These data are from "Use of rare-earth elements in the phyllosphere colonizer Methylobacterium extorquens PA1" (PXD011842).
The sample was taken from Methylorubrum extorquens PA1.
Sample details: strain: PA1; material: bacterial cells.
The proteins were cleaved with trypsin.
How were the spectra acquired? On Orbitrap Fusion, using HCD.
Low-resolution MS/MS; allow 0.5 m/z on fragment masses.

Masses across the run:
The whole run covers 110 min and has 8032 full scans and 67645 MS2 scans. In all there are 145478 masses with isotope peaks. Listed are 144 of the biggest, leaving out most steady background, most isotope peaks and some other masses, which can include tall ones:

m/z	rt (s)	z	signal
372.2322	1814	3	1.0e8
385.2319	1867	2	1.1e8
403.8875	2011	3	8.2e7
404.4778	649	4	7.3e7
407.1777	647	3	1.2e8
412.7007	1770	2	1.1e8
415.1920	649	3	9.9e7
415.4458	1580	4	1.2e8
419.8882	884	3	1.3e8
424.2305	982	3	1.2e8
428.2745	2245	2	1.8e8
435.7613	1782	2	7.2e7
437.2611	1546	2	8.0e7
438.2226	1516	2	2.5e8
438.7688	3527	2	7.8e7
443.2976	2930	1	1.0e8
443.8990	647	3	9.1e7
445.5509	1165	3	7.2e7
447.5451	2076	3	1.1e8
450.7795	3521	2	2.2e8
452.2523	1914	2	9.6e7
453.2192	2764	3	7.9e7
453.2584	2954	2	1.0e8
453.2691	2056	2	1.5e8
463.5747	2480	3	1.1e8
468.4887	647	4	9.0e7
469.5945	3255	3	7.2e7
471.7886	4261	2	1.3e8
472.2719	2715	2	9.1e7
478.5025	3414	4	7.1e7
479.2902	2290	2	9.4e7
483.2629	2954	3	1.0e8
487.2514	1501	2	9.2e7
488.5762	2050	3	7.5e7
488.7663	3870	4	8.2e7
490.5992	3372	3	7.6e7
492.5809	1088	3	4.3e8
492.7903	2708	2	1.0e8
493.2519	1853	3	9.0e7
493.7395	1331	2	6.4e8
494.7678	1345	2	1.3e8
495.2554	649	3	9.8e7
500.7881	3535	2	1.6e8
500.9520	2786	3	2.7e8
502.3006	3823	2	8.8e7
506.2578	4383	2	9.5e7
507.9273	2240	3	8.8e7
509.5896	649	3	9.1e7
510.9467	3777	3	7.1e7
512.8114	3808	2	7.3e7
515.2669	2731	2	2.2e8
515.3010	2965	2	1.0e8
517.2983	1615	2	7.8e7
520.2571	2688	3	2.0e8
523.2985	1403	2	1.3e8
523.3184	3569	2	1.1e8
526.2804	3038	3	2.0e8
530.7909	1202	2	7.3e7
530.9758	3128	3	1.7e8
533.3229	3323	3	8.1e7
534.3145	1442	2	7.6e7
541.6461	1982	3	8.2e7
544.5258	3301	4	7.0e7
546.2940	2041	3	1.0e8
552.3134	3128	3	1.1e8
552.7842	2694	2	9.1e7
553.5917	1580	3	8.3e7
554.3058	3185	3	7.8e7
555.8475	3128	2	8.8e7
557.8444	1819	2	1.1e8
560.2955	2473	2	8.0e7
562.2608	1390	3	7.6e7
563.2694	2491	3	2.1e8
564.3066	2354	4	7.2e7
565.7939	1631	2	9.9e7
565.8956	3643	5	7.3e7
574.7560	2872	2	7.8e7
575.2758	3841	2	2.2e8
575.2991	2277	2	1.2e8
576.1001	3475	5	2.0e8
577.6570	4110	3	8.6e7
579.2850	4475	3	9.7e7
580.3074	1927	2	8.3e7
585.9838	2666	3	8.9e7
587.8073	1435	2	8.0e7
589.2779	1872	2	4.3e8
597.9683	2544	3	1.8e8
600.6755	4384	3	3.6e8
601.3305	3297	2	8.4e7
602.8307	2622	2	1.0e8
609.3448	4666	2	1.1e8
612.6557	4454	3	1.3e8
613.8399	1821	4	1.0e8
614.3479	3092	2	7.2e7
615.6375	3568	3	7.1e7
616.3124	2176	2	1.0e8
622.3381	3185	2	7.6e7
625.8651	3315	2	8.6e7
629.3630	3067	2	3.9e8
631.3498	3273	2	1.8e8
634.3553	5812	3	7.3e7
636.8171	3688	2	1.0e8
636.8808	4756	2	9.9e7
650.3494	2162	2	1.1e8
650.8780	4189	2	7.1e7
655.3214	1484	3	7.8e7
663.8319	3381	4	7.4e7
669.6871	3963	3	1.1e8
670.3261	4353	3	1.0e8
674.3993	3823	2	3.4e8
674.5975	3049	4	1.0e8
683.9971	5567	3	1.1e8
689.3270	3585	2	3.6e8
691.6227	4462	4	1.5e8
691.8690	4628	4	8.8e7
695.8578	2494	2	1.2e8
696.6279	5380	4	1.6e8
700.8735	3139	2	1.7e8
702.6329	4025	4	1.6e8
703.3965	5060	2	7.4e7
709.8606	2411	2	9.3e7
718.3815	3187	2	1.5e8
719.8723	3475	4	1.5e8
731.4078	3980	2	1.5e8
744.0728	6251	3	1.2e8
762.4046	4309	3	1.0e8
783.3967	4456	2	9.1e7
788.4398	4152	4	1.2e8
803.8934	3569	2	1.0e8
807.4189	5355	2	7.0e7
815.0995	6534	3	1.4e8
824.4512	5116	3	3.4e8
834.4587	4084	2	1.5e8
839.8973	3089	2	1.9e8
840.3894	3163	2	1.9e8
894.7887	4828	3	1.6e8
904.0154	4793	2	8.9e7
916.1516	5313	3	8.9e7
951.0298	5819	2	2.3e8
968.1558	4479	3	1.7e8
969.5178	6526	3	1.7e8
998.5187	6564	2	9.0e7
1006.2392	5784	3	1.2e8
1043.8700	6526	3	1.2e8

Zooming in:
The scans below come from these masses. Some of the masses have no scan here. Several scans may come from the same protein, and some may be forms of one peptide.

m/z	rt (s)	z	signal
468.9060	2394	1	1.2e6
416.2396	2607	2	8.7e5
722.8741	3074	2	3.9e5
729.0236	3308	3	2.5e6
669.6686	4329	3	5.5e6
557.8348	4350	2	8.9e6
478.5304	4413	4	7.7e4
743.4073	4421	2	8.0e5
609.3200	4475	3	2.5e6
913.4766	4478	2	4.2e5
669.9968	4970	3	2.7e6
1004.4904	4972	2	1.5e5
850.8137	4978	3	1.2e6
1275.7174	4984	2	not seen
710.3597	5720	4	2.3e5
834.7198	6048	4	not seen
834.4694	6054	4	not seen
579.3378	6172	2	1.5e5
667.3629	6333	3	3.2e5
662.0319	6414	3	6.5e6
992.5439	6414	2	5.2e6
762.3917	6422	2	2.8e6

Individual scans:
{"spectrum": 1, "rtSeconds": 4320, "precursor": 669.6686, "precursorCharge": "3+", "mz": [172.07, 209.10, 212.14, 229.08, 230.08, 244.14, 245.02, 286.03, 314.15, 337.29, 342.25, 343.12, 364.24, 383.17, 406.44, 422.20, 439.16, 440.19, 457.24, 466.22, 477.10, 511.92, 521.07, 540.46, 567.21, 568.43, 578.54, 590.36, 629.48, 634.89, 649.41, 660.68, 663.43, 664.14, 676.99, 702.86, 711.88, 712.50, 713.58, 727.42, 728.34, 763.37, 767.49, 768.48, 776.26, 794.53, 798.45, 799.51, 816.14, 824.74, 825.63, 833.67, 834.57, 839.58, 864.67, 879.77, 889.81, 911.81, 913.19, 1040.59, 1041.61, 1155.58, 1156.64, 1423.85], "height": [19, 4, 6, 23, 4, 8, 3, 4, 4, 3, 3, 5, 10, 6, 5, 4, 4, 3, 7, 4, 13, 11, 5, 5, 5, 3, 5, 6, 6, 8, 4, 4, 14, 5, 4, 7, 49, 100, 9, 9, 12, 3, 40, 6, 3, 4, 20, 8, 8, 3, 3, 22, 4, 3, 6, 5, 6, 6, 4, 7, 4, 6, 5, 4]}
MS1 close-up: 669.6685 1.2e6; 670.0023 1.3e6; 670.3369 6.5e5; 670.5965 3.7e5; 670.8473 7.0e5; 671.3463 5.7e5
Proposed sequence: NGGLDQPGLDEIAHLASSGR (prob. 99%)
Fragment annotation: y14^2 = 711.88, b3 = 229.08, y16^2 = 833.67, y8 = 798.45, b2 = 172.07, y13^2 = 663.43, y5 = 477.10, y10-H2O^2 or y15-H2O^3 = 511.92, y7^2 = 364.24, y7 = 727.42, y8 M+1 = 799.51, y12^2 = 634.89, y10 = 1040.59, b5 = 457.24, y6 = 590.36, y11 = 1155.58, b3-NH3 = 212.14, y11 M+1 = 1156.64, y11^2 = 578.54, b6-H2O = 567.21, y10 M+1 = 1041.61, b5-H2O = 439.16, b4 = 342.25

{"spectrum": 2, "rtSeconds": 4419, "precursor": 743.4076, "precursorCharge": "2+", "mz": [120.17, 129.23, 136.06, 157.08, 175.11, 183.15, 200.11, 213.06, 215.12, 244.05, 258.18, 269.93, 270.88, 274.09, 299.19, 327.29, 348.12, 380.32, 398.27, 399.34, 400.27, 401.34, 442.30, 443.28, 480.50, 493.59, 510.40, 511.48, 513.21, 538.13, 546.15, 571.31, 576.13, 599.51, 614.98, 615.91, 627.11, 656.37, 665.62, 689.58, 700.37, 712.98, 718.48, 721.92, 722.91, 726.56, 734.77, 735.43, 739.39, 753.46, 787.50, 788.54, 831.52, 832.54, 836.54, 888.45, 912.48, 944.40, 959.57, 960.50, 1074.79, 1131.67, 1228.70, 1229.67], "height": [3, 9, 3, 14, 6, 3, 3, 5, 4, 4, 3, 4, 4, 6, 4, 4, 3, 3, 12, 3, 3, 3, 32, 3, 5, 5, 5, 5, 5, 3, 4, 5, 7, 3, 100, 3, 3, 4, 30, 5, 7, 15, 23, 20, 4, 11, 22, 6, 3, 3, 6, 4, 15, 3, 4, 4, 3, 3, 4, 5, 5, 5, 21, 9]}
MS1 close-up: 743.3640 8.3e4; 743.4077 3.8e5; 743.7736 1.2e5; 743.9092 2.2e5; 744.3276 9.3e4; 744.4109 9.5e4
Proposed sequence: [Carbamyl]-LTPGDKLFEPGIR (prob. 90%)
Fragment annotation: y11^2 = 614.98, y4 = 442.30, y12^2 = 665.62, y6 = 718.48, y11 = 1228.70, y7 = 831.52, b1 = 157.08, y11 M+1 = 1229.67, a1 = 129.23, y6-H2O = 700.37, y1 = 175.11, y5 = 571.31, y10 = 1131.67, y8^2 = 480.50, y8 = 959.57, b2 = 258.18, y7 M+1 = 832.54, y4 M+1 = 443.28, imm. F = 120.17

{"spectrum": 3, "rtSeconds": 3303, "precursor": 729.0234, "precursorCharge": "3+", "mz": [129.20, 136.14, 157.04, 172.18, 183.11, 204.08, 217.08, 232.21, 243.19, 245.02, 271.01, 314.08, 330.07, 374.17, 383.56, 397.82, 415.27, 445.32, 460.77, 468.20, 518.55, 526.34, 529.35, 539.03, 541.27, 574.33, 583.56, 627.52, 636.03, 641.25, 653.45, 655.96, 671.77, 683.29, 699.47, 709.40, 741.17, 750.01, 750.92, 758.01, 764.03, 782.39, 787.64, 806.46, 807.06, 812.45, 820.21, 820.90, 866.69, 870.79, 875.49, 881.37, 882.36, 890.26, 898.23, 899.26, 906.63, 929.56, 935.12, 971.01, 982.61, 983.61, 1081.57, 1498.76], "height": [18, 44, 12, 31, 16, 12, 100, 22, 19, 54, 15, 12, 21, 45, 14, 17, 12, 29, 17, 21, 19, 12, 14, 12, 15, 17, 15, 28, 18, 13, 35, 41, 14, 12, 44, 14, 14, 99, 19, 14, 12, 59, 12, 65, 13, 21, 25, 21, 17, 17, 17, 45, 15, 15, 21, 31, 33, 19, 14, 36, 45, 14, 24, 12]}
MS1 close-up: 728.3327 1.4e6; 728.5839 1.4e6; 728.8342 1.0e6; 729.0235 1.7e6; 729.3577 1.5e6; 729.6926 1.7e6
Proposed sequence: MLEAEITSGGDVTVEGQHVGR (prob. 99%)
Fragment annotation: a2 = 217.08, y15^2 = 750.01, y16^2 = 806.46, y7 = 782.39, b2 = 245.02, y9 = 982.61, y8 = 881.37, b3 = 374.17, y14^2 = 699.47, y13^2 = 655.96, y19^2 = 971.01, y6 = 653.45, y18^2 = 906.63, b4 = 445.32, y12^2 = 627.52, y10 = 1081.57, y2 = 232.21, y4 = 468.20, b5 = 574.33, b8 = 875.49, y17^2 = 870.79, y8 M+1 = 882.36, y10^2 = 541.27, b15-H2O^2 = 758.01, y9 M+1 = 983.61, y15 = 1498.76

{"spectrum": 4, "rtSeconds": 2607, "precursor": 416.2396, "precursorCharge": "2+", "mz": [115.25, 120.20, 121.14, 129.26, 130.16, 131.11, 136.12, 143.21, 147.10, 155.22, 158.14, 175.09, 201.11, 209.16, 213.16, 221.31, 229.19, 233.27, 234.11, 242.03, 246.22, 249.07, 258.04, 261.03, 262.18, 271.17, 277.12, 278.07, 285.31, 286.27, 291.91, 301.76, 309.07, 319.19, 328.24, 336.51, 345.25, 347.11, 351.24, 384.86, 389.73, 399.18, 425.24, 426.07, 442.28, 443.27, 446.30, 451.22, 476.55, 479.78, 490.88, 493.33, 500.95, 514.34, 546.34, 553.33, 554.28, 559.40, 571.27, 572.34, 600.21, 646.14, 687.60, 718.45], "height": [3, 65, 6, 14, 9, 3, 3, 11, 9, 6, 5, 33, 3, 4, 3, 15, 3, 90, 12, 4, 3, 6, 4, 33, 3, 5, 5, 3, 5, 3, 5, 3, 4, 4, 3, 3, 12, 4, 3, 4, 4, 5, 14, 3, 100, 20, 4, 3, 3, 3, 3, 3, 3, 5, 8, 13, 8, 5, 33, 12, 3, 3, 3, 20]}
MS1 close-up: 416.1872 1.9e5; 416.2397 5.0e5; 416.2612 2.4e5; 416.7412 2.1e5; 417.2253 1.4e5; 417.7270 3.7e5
Against scan 2, the neutral mass is about 654.34 Da lighter. The peaks in common include scan 2's y1, y4, y5 and y6.
Proposed sequence: LFEPGIR (prob. 98%)
Fragment annotation: y4 = 442.28, a2 = 233.27, imm. F = 120.20, y5 = 571.27, b2 = 261.03, y1 = 175.09, y6 = 718.45, y4 M+1 = 443.27, y4-NH3 = 425.24, y5-H2O = 553.33, y3 = 345.25, y5 M+1 = 572.34, y2-NH3 = 271.17, y4-NH3 M+1 = 426.07

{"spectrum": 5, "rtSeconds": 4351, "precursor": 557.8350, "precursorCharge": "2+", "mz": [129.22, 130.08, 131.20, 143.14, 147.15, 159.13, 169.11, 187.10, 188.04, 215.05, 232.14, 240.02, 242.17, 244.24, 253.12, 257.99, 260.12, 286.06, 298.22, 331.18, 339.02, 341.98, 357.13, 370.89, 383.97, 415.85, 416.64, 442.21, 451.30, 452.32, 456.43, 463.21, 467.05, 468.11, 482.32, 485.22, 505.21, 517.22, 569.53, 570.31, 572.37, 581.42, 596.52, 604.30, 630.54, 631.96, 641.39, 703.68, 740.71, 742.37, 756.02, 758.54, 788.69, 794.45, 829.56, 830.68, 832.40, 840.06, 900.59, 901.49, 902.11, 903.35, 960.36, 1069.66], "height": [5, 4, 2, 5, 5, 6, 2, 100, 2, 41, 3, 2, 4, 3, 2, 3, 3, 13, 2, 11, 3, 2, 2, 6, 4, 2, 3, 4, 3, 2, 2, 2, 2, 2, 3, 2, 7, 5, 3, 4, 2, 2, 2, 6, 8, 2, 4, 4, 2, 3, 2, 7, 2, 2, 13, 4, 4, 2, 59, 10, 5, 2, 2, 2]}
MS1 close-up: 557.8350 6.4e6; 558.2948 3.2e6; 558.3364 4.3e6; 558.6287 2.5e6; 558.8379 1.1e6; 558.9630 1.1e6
Proposed sequence: TLAAQLWALK (prob. 99%)
Fragment annotation: a2 = 187.10, y8 = 900.59, b2 = 215.05, y7 = 829.56, b3 = 286.06, y3 = 331.18, y8 M+1 = 901.49, y5 = 630.54, y6 = 758.54, imm. W = 159.13, y1 = 147.15, y4 = 517.22, y1-H2O = 129.22, y2-H2O = 242.17, y7 M+1 = 830.68, y2 = 260.12, b5 = 485.22

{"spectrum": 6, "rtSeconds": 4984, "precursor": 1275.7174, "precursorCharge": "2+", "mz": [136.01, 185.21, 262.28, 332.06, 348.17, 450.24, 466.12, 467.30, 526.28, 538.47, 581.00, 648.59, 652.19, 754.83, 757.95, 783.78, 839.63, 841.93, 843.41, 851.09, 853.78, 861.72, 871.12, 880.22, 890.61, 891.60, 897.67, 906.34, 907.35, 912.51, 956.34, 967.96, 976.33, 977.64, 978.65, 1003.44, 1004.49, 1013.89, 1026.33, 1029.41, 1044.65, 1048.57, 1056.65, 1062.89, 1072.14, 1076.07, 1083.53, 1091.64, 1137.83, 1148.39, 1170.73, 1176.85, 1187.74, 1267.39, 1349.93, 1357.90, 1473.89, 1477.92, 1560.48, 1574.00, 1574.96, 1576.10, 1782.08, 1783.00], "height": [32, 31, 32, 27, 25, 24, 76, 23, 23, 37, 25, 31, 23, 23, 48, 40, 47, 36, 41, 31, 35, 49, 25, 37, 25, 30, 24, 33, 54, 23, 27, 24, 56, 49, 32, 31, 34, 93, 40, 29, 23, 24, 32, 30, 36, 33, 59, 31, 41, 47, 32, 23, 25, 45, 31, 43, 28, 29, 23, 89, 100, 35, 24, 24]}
Proposed sequence: LTIVVGSVHAPSSINAILTGASVSTR (prob. 90%)
Fragment annotation: y16 M+1 = 1574.96, y16 = 1574.00, b10 = 977.64, y10 = 1004.49, b9 = 906.34, b10 M+1 = 978.65, b11-H2O = 1056.65, y9 = 891.60, y22^2 = 1062.89, y18 = 1782.08, y18 M+1 = 1783.00, b5 = 526.28, y13^2 = 652.19

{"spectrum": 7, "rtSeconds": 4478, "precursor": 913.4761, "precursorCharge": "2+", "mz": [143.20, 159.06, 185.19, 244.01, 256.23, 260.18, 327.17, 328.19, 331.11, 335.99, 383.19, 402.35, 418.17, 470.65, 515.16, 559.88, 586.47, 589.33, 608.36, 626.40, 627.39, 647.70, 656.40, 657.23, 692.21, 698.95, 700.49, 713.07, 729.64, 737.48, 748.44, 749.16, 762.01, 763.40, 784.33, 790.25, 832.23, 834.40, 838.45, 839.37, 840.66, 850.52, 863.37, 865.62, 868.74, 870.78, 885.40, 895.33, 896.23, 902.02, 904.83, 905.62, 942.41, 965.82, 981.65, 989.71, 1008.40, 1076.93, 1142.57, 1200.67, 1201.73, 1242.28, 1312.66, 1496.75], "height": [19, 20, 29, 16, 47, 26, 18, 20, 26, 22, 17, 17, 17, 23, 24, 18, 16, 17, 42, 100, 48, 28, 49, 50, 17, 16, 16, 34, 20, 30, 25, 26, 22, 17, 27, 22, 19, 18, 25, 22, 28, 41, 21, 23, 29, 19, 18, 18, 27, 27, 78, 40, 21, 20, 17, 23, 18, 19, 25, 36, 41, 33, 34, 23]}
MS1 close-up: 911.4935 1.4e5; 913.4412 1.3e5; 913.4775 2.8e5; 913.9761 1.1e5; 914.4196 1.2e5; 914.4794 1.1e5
Proposed sequence: ERQPDPDSPFAALAALK (prob. 99%)
Fragment annotation: b5 = 626.40, parent-H2O^2 = 904.83, y7 = 657.23, b12^2 = 656.40, b5 M+1 = 627.39, b5-H2O = 608.36, y12 = 1200.67, b13^2 = 713.07, y3 = 331.11, y2 = 260.18, b14^2 = 748.44, b7 = 838.45, y5 = 515.16, y4 = 402.35, y6 = 586.47

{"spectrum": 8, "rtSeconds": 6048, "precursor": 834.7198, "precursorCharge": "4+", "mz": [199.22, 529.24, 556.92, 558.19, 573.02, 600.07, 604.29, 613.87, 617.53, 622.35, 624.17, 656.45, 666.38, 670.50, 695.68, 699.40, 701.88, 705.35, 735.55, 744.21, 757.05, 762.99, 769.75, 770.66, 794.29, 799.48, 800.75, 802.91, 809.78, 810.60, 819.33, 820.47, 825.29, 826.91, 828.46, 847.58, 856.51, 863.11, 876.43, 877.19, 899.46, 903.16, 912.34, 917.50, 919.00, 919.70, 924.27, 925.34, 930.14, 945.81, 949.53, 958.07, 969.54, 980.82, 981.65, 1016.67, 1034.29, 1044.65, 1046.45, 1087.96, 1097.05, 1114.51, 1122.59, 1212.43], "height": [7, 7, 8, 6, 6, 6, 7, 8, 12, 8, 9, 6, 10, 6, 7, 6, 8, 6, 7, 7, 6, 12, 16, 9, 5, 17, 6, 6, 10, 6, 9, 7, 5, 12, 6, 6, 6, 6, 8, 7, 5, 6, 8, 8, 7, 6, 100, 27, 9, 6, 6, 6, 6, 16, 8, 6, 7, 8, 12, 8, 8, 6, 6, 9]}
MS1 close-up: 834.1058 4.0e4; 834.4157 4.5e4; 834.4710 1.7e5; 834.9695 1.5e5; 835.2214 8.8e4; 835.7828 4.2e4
Proposed sequence: GREETLLIGSSTMLPLVQALIPGVQTTTRPR selected as M+1 (prob. 85%)
Fragment annotation: y17^2 = 924.27, b7 = 799.48, y18^2 = 980.82, y14^2 = 769.75, y19^2 or b20-H2O^2 = 1046.45, y23^2 = 1212.43, y15^2 = 819.33, y4 = 529.24, b9 = 969.54, b17^2 = 899.46

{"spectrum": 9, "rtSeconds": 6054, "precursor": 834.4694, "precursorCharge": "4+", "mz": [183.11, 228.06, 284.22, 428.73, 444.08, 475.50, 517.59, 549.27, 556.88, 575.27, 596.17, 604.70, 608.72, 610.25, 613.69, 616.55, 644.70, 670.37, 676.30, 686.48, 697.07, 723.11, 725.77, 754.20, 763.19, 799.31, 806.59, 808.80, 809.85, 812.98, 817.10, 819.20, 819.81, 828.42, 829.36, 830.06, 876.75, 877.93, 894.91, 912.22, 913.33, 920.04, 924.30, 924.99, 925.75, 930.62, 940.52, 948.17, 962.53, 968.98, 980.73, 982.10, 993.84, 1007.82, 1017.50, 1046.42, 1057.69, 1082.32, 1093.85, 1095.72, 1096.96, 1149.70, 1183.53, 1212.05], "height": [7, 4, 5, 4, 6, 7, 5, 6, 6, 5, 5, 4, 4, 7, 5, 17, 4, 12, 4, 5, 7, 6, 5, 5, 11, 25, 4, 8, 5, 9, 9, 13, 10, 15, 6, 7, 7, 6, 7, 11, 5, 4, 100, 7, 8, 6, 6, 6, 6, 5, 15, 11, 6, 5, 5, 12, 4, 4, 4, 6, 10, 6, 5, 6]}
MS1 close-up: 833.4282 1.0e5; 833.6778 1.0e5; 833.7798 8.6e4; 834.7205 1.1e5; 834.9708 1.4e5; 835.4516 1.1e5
Proposed sequence: GREETLLIGSSTMLPLVQALIPGVQTTTRPR (prob. 90%)
Fragment annotation: y17^2 = 924.30, b7 = 799.31, y17^3 = 616.55, y18^2 = 980.73, y15^2 = 819.20, y12^2 = 670.37, y19^2 = 1046.42, y20^2 = 1096.96, y23^3 = 808.80, y8-H2O = 940.52, b6 = 686.48

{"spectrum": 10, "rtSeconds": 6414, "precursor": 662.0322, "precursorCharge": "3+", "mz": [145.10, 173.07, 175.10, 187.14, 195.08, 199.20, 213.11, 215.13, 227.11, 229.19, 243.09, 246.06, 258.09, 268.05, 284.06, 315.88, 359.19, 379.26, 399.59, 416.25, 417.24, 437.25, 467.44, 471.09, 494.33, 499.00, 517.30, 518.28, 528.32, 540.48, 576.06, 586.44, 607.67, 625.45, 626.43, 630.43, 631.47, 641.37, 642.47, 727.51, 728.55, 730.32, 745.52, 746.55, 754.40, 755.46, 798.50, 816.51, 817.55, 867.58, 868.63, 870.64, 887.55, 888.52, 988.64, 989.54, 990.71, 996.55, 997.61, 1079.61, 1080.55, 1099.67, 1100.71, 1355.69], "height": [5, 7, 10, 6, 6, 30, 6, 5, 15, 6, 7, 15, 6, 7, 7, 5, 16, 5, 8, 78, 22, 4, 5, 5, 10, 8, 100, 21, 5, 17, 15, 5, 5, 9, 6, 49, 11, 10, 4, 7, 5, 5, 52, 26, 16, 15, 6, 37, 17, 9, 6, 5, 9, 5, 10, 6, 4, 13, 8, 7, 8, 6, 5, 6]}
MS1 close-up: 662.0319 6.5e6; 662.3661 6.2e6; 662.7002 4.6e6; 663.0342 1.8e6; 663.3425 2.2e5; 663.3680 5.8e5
Proposed sequence: LLGPLMEIETAADLTGLAR (prob. 99%)
Fragment annotation: y5 = 517.30, y4 = 416.25, y7 = 745.52, y6 = 630.43, y8 = 816.51, a2 = 199.20, y7 M+1 = 746.55, y4 M+1 = 417.24, y5 M+1 = 518.28, y8 M+1 = 817.55, b10-H2O^2 = 540.48, b7 = 754.40, y3 = 359.19, b2 = 227.11, y2 = 246.06, b11-H2O^2 = 576.06, b9 = 996.55, y6 M+1 = 631.47, y1 = 175.10, b5 = 494.33, y10 = 988.64, b6 = 625.45, y9 = 887.55, b8 = 867.58, b9^2 = 499.00, b9 M+1 = 997.61, b3 = 284.06, b10-H2O = 1079.61, y8-H2O = 798.50, b8 M+1 = 868.63, y10 M+1 = 989.54, y2-NH3 = 229.19, y9 M+1 = 888.52, y6^2 = 315.88

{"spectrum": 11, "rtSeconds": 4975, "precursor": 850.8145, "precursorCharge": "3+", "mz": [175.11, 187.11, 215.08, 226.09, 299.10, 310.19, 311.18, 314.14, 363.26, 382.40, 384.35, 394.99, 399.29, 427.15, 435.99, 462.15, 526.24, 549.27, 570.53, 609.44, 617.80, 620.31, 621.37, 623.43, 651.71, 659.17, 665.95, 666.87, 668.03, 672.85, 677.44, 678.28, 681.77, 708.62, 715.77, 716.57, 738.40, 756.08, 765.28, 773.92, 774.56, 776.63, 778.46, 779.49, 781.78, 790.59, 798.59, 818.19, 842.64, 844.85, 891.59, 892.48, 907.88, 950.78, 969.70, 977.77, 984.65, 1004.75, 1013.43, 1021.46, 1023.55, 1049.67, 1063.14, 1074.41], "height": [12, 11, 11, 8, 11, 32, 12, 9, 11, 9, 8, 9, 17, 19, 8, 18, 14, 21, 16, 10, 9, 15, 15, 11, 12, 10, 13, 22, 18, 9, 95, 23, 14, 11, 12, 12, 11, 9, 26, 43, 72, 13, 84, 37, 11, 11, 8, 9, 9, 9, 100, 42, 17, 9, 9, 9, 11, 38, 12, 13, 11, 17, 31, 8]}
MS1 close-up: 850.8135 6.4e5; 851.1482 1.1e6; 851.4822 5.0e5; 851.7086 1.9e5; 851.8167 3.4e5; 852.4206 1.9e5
The same neutral mass as scan 6, in a different charge state and at about the same time. Shared peaks include that scan's b5, y10 and y13^2.
Proposed sequence: LTIVVGSVHAPSSINAILTGASVSTR (prob. 99%)
Fragment annotation: y9 or y18^2 = 891.59, y7 = 677.44, y8 = 778.46, b16^2 = 773.92, y10 = 1004.75, y8 M+1 = 779.49, b3-H2O = 310.19, y7 M+1 = 678.28, y5 = 549.27, b4 = 427.15, y4 = 462.15, y6 = 620.31, b5 = 526.24, b14^2 = 681.77, y13^2 = 651.71, y1 = 175.11, y21^2 = 1013.43, y20^2 = 984.65, b2 = 215.08, b15^2 = 738.40, a2 = 187.11, y3 = 363.26, parent-H2O^3 = 844.85, b11 = 1074.41

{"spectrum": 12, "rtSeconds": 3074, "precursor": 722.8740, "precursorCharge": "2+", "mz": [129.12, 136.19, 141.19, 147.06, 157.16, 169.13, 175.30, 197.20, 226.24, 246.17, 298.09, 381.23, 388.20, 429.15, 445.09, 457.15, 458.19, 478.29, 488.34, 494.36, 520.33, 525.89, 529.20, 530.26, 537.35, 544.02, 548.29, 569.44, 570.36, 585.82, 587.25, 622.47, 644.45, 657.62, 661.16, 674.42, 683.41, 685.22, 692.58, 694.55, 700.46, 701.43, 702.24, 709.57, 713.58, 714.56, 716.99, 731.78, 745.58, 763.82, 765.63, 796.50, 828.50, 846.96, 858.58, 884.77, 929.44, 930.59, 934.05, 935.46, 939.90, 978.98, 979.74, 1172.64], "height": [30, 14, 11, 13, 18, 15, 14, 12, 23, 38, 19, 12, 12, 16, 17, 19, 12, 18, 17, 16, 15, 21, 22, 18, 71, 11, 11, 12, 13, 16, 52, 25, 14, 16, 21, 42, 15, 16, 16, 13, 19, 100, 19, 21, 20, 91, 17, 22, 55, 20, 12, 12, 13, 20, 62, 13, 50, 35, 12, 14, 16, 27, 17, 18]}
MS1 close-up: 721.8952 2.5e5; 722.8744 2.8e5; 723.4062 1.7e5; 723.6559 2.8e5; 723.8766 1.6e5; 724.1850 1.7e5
Proposed sequence: [Carbamyl]-SAADKALAGEIEAR (prob. 85%)
Fragment annotation: y8 = 858.58, y7 = 745.58, b6 = 587.25, y9 = 929.44, y6 = 674.42, y2 = 246.17, y9 M+1 = 930.59, y12^2 = 622.47, b7 = 700.46, y1-H2O = 157.16, y11 = 1172.64, y4 = 488.34, b7-NH3 = 683.41, y1 = 175.30, b6-NH3 = 570.36, b9 = 828.50, b4 = 388.20, b6-H2O = 569.44

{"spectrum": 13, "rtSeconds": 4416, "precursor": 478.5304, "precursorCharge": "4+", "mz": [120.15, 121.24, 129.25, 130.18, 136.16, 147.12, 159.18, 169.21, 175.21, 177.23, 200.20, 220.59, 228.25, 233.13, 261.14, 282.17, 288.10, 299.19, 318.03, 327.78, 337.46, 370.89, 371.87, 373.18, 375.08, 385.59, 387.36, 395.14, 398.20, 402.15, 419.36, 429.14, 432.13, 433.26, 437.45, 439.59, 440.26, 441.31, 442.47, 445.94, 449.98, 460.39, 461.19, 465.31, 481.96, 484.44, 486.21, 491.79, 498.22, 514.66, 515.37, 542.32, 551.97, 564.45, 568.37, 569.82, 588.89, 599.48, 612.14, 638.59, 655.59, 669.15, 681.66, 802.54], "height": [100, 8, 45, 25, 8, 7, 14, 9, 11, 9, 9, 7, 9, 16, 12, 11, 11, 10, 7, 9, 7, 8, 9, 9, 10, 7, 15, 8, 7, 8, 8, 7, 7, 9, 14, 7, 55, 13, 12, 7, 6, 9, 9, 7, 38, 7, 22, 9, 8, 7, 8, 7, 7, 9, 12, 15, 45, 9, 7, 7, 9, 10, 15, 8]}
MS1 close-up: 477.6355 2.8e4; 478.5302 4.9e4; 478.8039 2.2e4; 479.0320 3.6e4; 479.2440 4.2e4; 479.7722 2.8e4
Proposed sequence: FGAYHIFLPALLKPAPR (prob. 99%)
Fragment annotation: imm. F = 120.15, y4 = 440.26, y16^3 = 588.89, y9^2 = 481.96, y6 = 681.66, y4 M+1 = 441.31, y5 = 568.37, y1 = 175.21, y8^2 = 433.26, a2 = 177.23, imm. Y = 136.16, y11^2 = 612.14

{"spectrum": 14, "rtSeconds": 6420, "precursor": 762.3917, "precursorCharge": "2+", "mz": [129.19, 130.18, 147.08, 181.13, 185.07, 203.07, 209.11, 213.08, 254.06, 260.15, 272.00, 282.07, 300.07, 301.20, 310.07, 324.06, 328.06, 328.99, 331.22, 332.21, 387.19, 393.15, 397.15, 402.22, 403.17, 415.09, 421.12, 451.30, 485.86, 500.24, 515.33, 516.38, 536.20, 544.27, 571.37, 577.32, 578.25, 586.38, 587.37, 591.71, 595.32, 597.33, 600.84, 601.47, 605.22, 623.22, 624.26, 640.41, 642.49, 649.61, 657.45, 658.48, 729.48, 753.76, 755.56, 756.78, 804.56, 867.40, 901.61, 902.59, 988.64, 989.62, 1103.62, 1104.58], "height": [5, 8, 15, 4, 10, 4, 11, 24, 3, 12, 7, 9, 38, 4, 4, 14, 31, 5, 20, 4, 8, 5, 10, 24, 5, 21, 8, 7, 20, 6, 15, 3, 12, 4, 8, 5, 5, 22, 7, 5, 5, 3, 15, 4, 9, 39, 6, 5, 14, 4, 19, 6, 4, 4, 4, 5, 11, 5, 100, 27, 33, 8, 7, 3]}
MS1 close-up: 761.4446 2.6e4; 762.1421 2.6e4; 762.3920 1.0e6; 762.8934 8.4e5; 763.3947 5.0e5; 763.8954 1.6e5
Relative to scan 7, this peptide measures about 302.17 Da lighter. Shared peaks include that scan's y2, y3, y4, y5, y6 and y7. Shifted by that mass: that scan's b5 to 324.06 (b3 here), b7 to 536.20 (b5 here).
Proposed sequence: [Gln->pyro-Glu]-QPDPDSPFAALAALK (prob. 99%)
Fragment annotation: y9 = 901.61, b6 = 623.22, y10 = 988.64, y9 M+1 = 902.59, y4 = 402.22, y6 = 586.38, y10-H2O^2 = 485.86, y3 = 331.22, y7 = 657.45, y5 = 515.33, y1 = 147.08, y12^2 = 600.84, b3 = 324.06, b5 = 536.20, y2 = 260.15, b2 = 209.11, y8 = 804.56, b6-H2O = 605.22, y1-NH3 = 130.18, b4 = 421.12, y10 M+1 = 989.62, y6 M+1 = 587.37, y9^2 = 451.30, y11 = 1103.62, b6 M+1 = 624.26, b8 = 867.40, a4 = 393.15, a6 = 595.32, y1-H2O = 129.19, y7-NH3 = 640.41, a2 = 181.13, y5 M+1 = 516.38

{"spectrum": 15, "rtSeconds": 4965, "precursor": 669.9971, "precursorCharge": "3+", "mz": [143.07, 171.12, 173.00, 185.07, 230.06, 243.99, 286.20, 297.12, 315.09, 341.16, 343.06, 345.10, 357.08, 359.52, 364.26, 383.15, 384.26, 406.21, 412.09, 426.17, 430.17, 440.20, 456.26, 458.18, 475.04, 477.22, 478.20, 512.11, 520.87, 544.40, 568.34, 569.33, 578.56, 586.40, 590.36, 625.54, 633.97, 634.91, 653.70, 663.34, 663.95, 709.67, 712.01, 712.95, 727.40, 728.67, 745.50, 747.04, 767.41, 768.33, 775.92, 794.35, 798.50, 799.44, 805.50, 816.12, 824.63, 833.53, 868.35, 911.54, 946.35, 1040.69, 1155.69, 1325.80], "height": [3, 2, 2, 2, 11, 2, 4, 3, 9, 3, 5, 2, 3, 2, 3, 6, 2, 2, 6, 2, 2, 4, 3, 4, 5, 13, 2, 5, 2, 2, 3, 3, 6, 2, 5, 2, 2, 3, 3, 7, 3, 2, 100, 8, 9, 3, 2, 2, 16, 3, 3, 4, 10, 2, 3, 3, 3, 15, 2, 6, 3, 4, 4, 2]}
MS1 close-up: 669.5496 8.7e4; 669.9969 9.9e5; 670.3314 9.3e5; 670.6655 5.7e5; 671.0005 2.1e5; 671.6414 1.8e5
Compared with scan 1, the neutral mass is about 0.99 Da heavier. Recurring here: that scan's y8, y10, y11, y11^2, y12^2, y13^2, y14^2 and y16^2.
Proposed sequence: N[Deamidated]GGLDQPGLDEIAHLASSGR (prob. 98%)
Fragment annotation: y14^2 = 712.01, y16^2 = 833.53, y5 = 477.22, b3 = 230.06, y8 = 798.50, a4 = 315.09, y7 = 727.40, y13^2 = 663.34, y11^2 = 578.56, y9 = 911.54, b4 = 343.06, y6 = 590.36, y11 = 1155.69, b5 = 458.18, y10 = 1040.69, b5-H2O = 440.20, y9^2 = 456.26, y7^2 = 364.26, b6-H2O = 568.34, y12^2 = 634.91, y15^2 = 775.92, y8 M+1 = 799.44, y13 = 1325.80, b2 = 173.00, y4 = 406.21, y10^2 = 520.87, y5 M+1 = 478.20

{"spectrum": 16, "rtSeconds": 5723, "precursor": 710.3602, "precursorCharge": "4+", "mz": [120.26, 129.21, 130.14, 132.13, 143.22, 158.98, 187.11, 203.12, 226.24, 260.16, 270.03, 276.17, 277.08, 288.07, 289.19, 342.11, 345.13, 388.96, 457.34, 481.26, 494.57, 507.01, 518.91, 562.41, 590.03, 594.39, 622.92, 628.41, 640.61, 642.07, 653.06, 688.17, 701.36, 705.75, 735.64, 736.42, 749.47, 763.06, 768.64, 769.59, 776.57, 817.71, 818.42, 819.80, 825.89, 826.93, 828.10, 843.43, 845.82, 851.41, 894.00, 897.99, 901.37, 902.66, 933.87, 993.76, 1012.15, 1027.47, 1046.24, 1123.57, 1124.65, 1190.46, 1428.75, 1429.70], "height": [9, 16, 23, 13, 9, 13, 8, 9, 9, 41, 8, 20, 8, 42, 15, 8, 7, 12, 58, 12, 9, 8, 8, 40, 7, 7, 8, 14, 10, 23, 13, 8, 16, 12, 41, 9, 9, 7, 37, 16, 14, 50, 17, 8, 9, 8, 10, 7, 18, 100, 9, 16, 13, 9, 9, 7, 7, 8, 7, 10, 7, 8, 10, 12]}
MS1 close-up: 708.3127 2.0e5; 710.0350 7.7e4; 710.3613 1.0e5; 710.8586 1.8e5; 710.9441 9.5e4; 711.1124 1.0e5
Proposed sequence: TWTFVANRPDWLLDPLHWQGETR (prob. 99%)
Fragment annotation: y21^3 = 851.41, y7^2 = 457.34, y20^3 = 817.71, b2 = 288.07, a2 = 260.16, y18^3 or b12-H2O^2 = 735.64, y9^2 = 562.41, y19^3 = 768.64, y2 = 276.17, b15-H2O^2 = 897.99, y6 = 776.57, imm. W = 158.98, y6^2 or b3 = 388.96, y9 = 1123.57, imm. F = 120.26, y13^2 = 825.89, y3^2 = 203.12, b2-H2O = 270.03, y9 M+1 = 1124.65

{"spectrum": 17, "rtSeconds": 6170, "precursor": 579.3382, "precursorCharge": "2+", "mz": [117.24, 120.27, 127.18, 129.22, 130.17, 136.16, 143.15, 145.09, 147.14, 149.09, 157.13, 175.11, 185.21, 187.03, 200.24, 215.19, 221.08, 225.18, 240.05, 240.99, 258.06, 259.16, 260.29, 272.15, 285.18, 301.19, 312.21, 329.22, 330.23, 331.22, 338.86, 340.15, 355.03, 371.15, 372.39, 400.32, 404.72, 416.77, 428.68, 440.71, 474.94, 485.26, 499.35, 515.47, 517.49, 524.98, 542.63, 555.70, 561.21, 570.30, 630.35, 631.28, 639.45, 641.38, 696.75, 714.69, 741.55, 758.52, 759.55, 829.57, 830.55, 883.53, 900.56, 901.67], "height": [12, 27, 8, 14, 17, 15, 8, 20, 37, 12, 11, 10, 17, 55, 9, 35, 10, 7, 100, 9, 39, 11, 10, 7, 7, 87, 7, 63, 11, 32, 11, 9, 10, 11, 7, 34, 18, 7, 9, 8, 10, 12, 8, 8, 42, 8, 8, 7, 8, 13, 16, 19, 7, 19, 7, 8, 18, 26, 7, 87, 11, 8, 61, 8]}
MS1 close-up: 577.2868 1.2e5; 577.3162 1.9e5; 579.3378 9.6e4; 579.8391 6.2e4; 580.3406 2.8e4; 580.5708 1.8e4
Relative to scan 5, this peptide measures about 43.01 Da heavier. The peaks in common include that scan's y1, y3, y4, y5, y6, y7 and y8. Shifted by that mass: that scan's b2 to 258.06, b3 to 329.22.
Proposed sequence: [Carbamyl]-TLAAQLWALK (prob. 90%)
Fragment annotation: a3 = 301.19, y7 = 829.57, b3 = 329.22, y8 = 900.56, y4 = 517.49, b2 = 258.06, y1 = 147.14, b4 = 400.32, y3 = 331.22, y6 = 758.52, b1 = 145.09, b6 = 641.38, y5 = 630.35, y1-H2O = 129.22, parent-H2O^2 = 570.30, a1 = 117.24, y7 M+1 = 830.55, y8-NH3 = 883.53, y4-H2O = 499.35, y8 M+1 = 901.67, b3-NH3 = 312.21, y6 M+1 = 759.55

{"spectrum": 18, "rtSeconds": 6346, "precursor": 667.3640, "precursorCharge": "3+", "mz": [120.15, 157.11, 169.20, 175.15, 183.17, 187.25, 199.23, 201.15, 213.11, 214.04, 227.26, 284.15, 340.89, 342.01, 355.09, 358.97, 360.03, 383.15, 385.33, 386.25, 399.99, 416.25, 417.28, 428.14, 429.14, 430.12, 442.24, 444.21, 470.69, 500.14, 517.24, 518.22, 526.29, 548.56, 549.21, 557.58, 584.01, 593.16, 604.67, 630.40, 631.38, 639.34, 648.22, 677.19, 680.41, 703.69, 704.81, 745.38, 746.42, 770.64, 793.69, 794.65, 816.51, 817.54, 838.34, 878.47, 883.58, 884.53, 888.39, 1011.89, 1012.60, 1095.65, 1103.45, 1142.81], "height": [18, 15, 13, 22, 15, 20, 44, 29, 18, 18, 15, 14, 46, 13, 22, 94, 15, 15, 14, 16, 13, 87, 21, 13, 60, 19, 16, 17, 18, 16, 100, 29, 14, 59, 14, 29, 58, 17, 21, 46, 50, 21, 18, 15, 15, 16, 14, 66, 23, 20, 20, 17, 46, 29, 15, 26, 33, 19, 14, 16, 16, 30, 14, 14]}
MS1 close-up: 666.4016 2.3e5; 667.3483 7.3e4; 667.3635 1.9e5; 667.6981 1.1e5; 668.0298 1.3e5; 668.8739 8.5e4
Relative to scan 10, this peptide measures about 16.00 Da heavier. Recurring here: scan 10's b2, b3, y1, y4, y5, y6, y7 and y8. Shifted by that mass: that scan's b8 to 883.58, b9 to 1012.60.
Proposed sequence: LLGPLM[Oxidation]EIETAADLTGLAR (prob. 99%)
Fragment annotation: y5 = 517.24, y4 = 416.25, y7 = 745.38, b10-H2O^2 = 548.56, b11-H2O^2 = 584.01, y6 = 630.40, y8 = 816.51, a2 = 199.23, b8 = 883.58, y5 M+1 = 518.22, b10^2 = 557.58, y8 M+1 = 817.54, y7 M+1 = 746.42, y1 = 175.15, y4 M+1 = 417.28, b8 M+1 = 884.53, b11^2 = 593.16, y9^2 = 444.21, b9 = 1012.60, y1-H2O = 157.11, y13^2 = 680.41, b2 = 227.26, b3 = 284.15

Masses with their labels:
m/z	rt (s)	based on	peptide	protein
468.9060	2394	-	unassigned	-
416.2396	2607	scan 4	LFEPGIR	Helicase domain protein (B7KSF4)
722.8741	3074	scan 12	[Carbamyl]-SAADKALAGEIEAR	Helicase domain protein (B7KSF4)
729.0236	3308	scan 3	MLEAEITSGGDVTVEGQHVGR	Helicase domain protein (B7KSF4)
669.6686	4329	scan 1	NGGLDQPGLDEIAHLASSGR	Helicase domain protein (B7KSF4)
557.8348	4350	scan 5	TLAAQLWALK	Helicase domain protein (B7KSF4)
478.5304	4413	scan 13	FGAYHIFLPALLKPAPR	Helicase domain protein (B7KSF4)
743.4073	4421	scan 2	[Carbamyl]-LTPGDKLFEPGIR	Helicase domain protein (B7KSF4)
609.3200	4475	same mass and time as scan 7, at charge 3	ERQPDPDSPFAALAALK	Helicase domain protein (B7KSF4)
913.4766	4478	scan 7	ERQPDPDSPFAALAALK	Helicase domain protein (B7KSF4)
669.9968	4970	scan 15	N[Deamidated]GGLDQPGLDEIAHLASSGR	Helicase domain protein (B7KSF4)
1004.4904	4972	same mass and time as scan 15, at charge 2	N[Deamidated]GGLDQPGLDEIAHLASSGR	Helicase domain protein (B7KSF4)
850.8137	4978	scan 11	LTIVVGSVHAPSSINAILTGASVSTR	pyrH
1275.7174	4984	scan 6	LTIVVGSVHAPSSINAILTGASVSTR	pyrH
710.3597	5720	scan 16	TWTFVANRPDWLLDPLHWQGETR	Helicase domain protein (B7KSF4)
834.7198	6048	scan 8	GREETLLIGSSTMLPLVQALIPGVQTTTRPR selected as M+1	Helicase domain protein (B7KSF4)
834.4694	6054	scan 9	GREETLLIGSSTMLPLVQALIPGVQTTTRPR	Helicase domain protein (B7KSF4)
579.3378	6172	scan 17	[Carbamyl]-TLAAQLWALK	Helicase domain protein (B7KSF4)
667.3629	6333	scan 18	LLGPLM[Oxidation]EIETAADLTGLAR	Helicase domain protein (B7KSF4)
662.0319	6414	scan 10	LLGPLMEIETAADLTGLAR	Helicase domain protein (B7KSF4)
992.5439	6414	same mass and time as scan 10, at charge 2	LLGPLMEIETAADLTGLAR	Helicase domain protein (B7KSF4)
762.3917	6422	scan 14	[Gln->pyro-Glu]-QPDPDSPFAALAALK	Helicase domain protein (B7KSF4)

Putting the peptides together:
- Scans 1, 2, 3, 4, 5, 7, 8, 9, 10, 12, 13, 14, 15, 16, 17 and 18: 12 peptides of Helicase domain protein (Mchl_4857, B7KSF4, Methylorubrum extorquens). These scans cover residues 125-155, 436-458, 493-513, 535-548, 578-590, 620-638, 678-724 and 1110-1126 of its 1136 residues.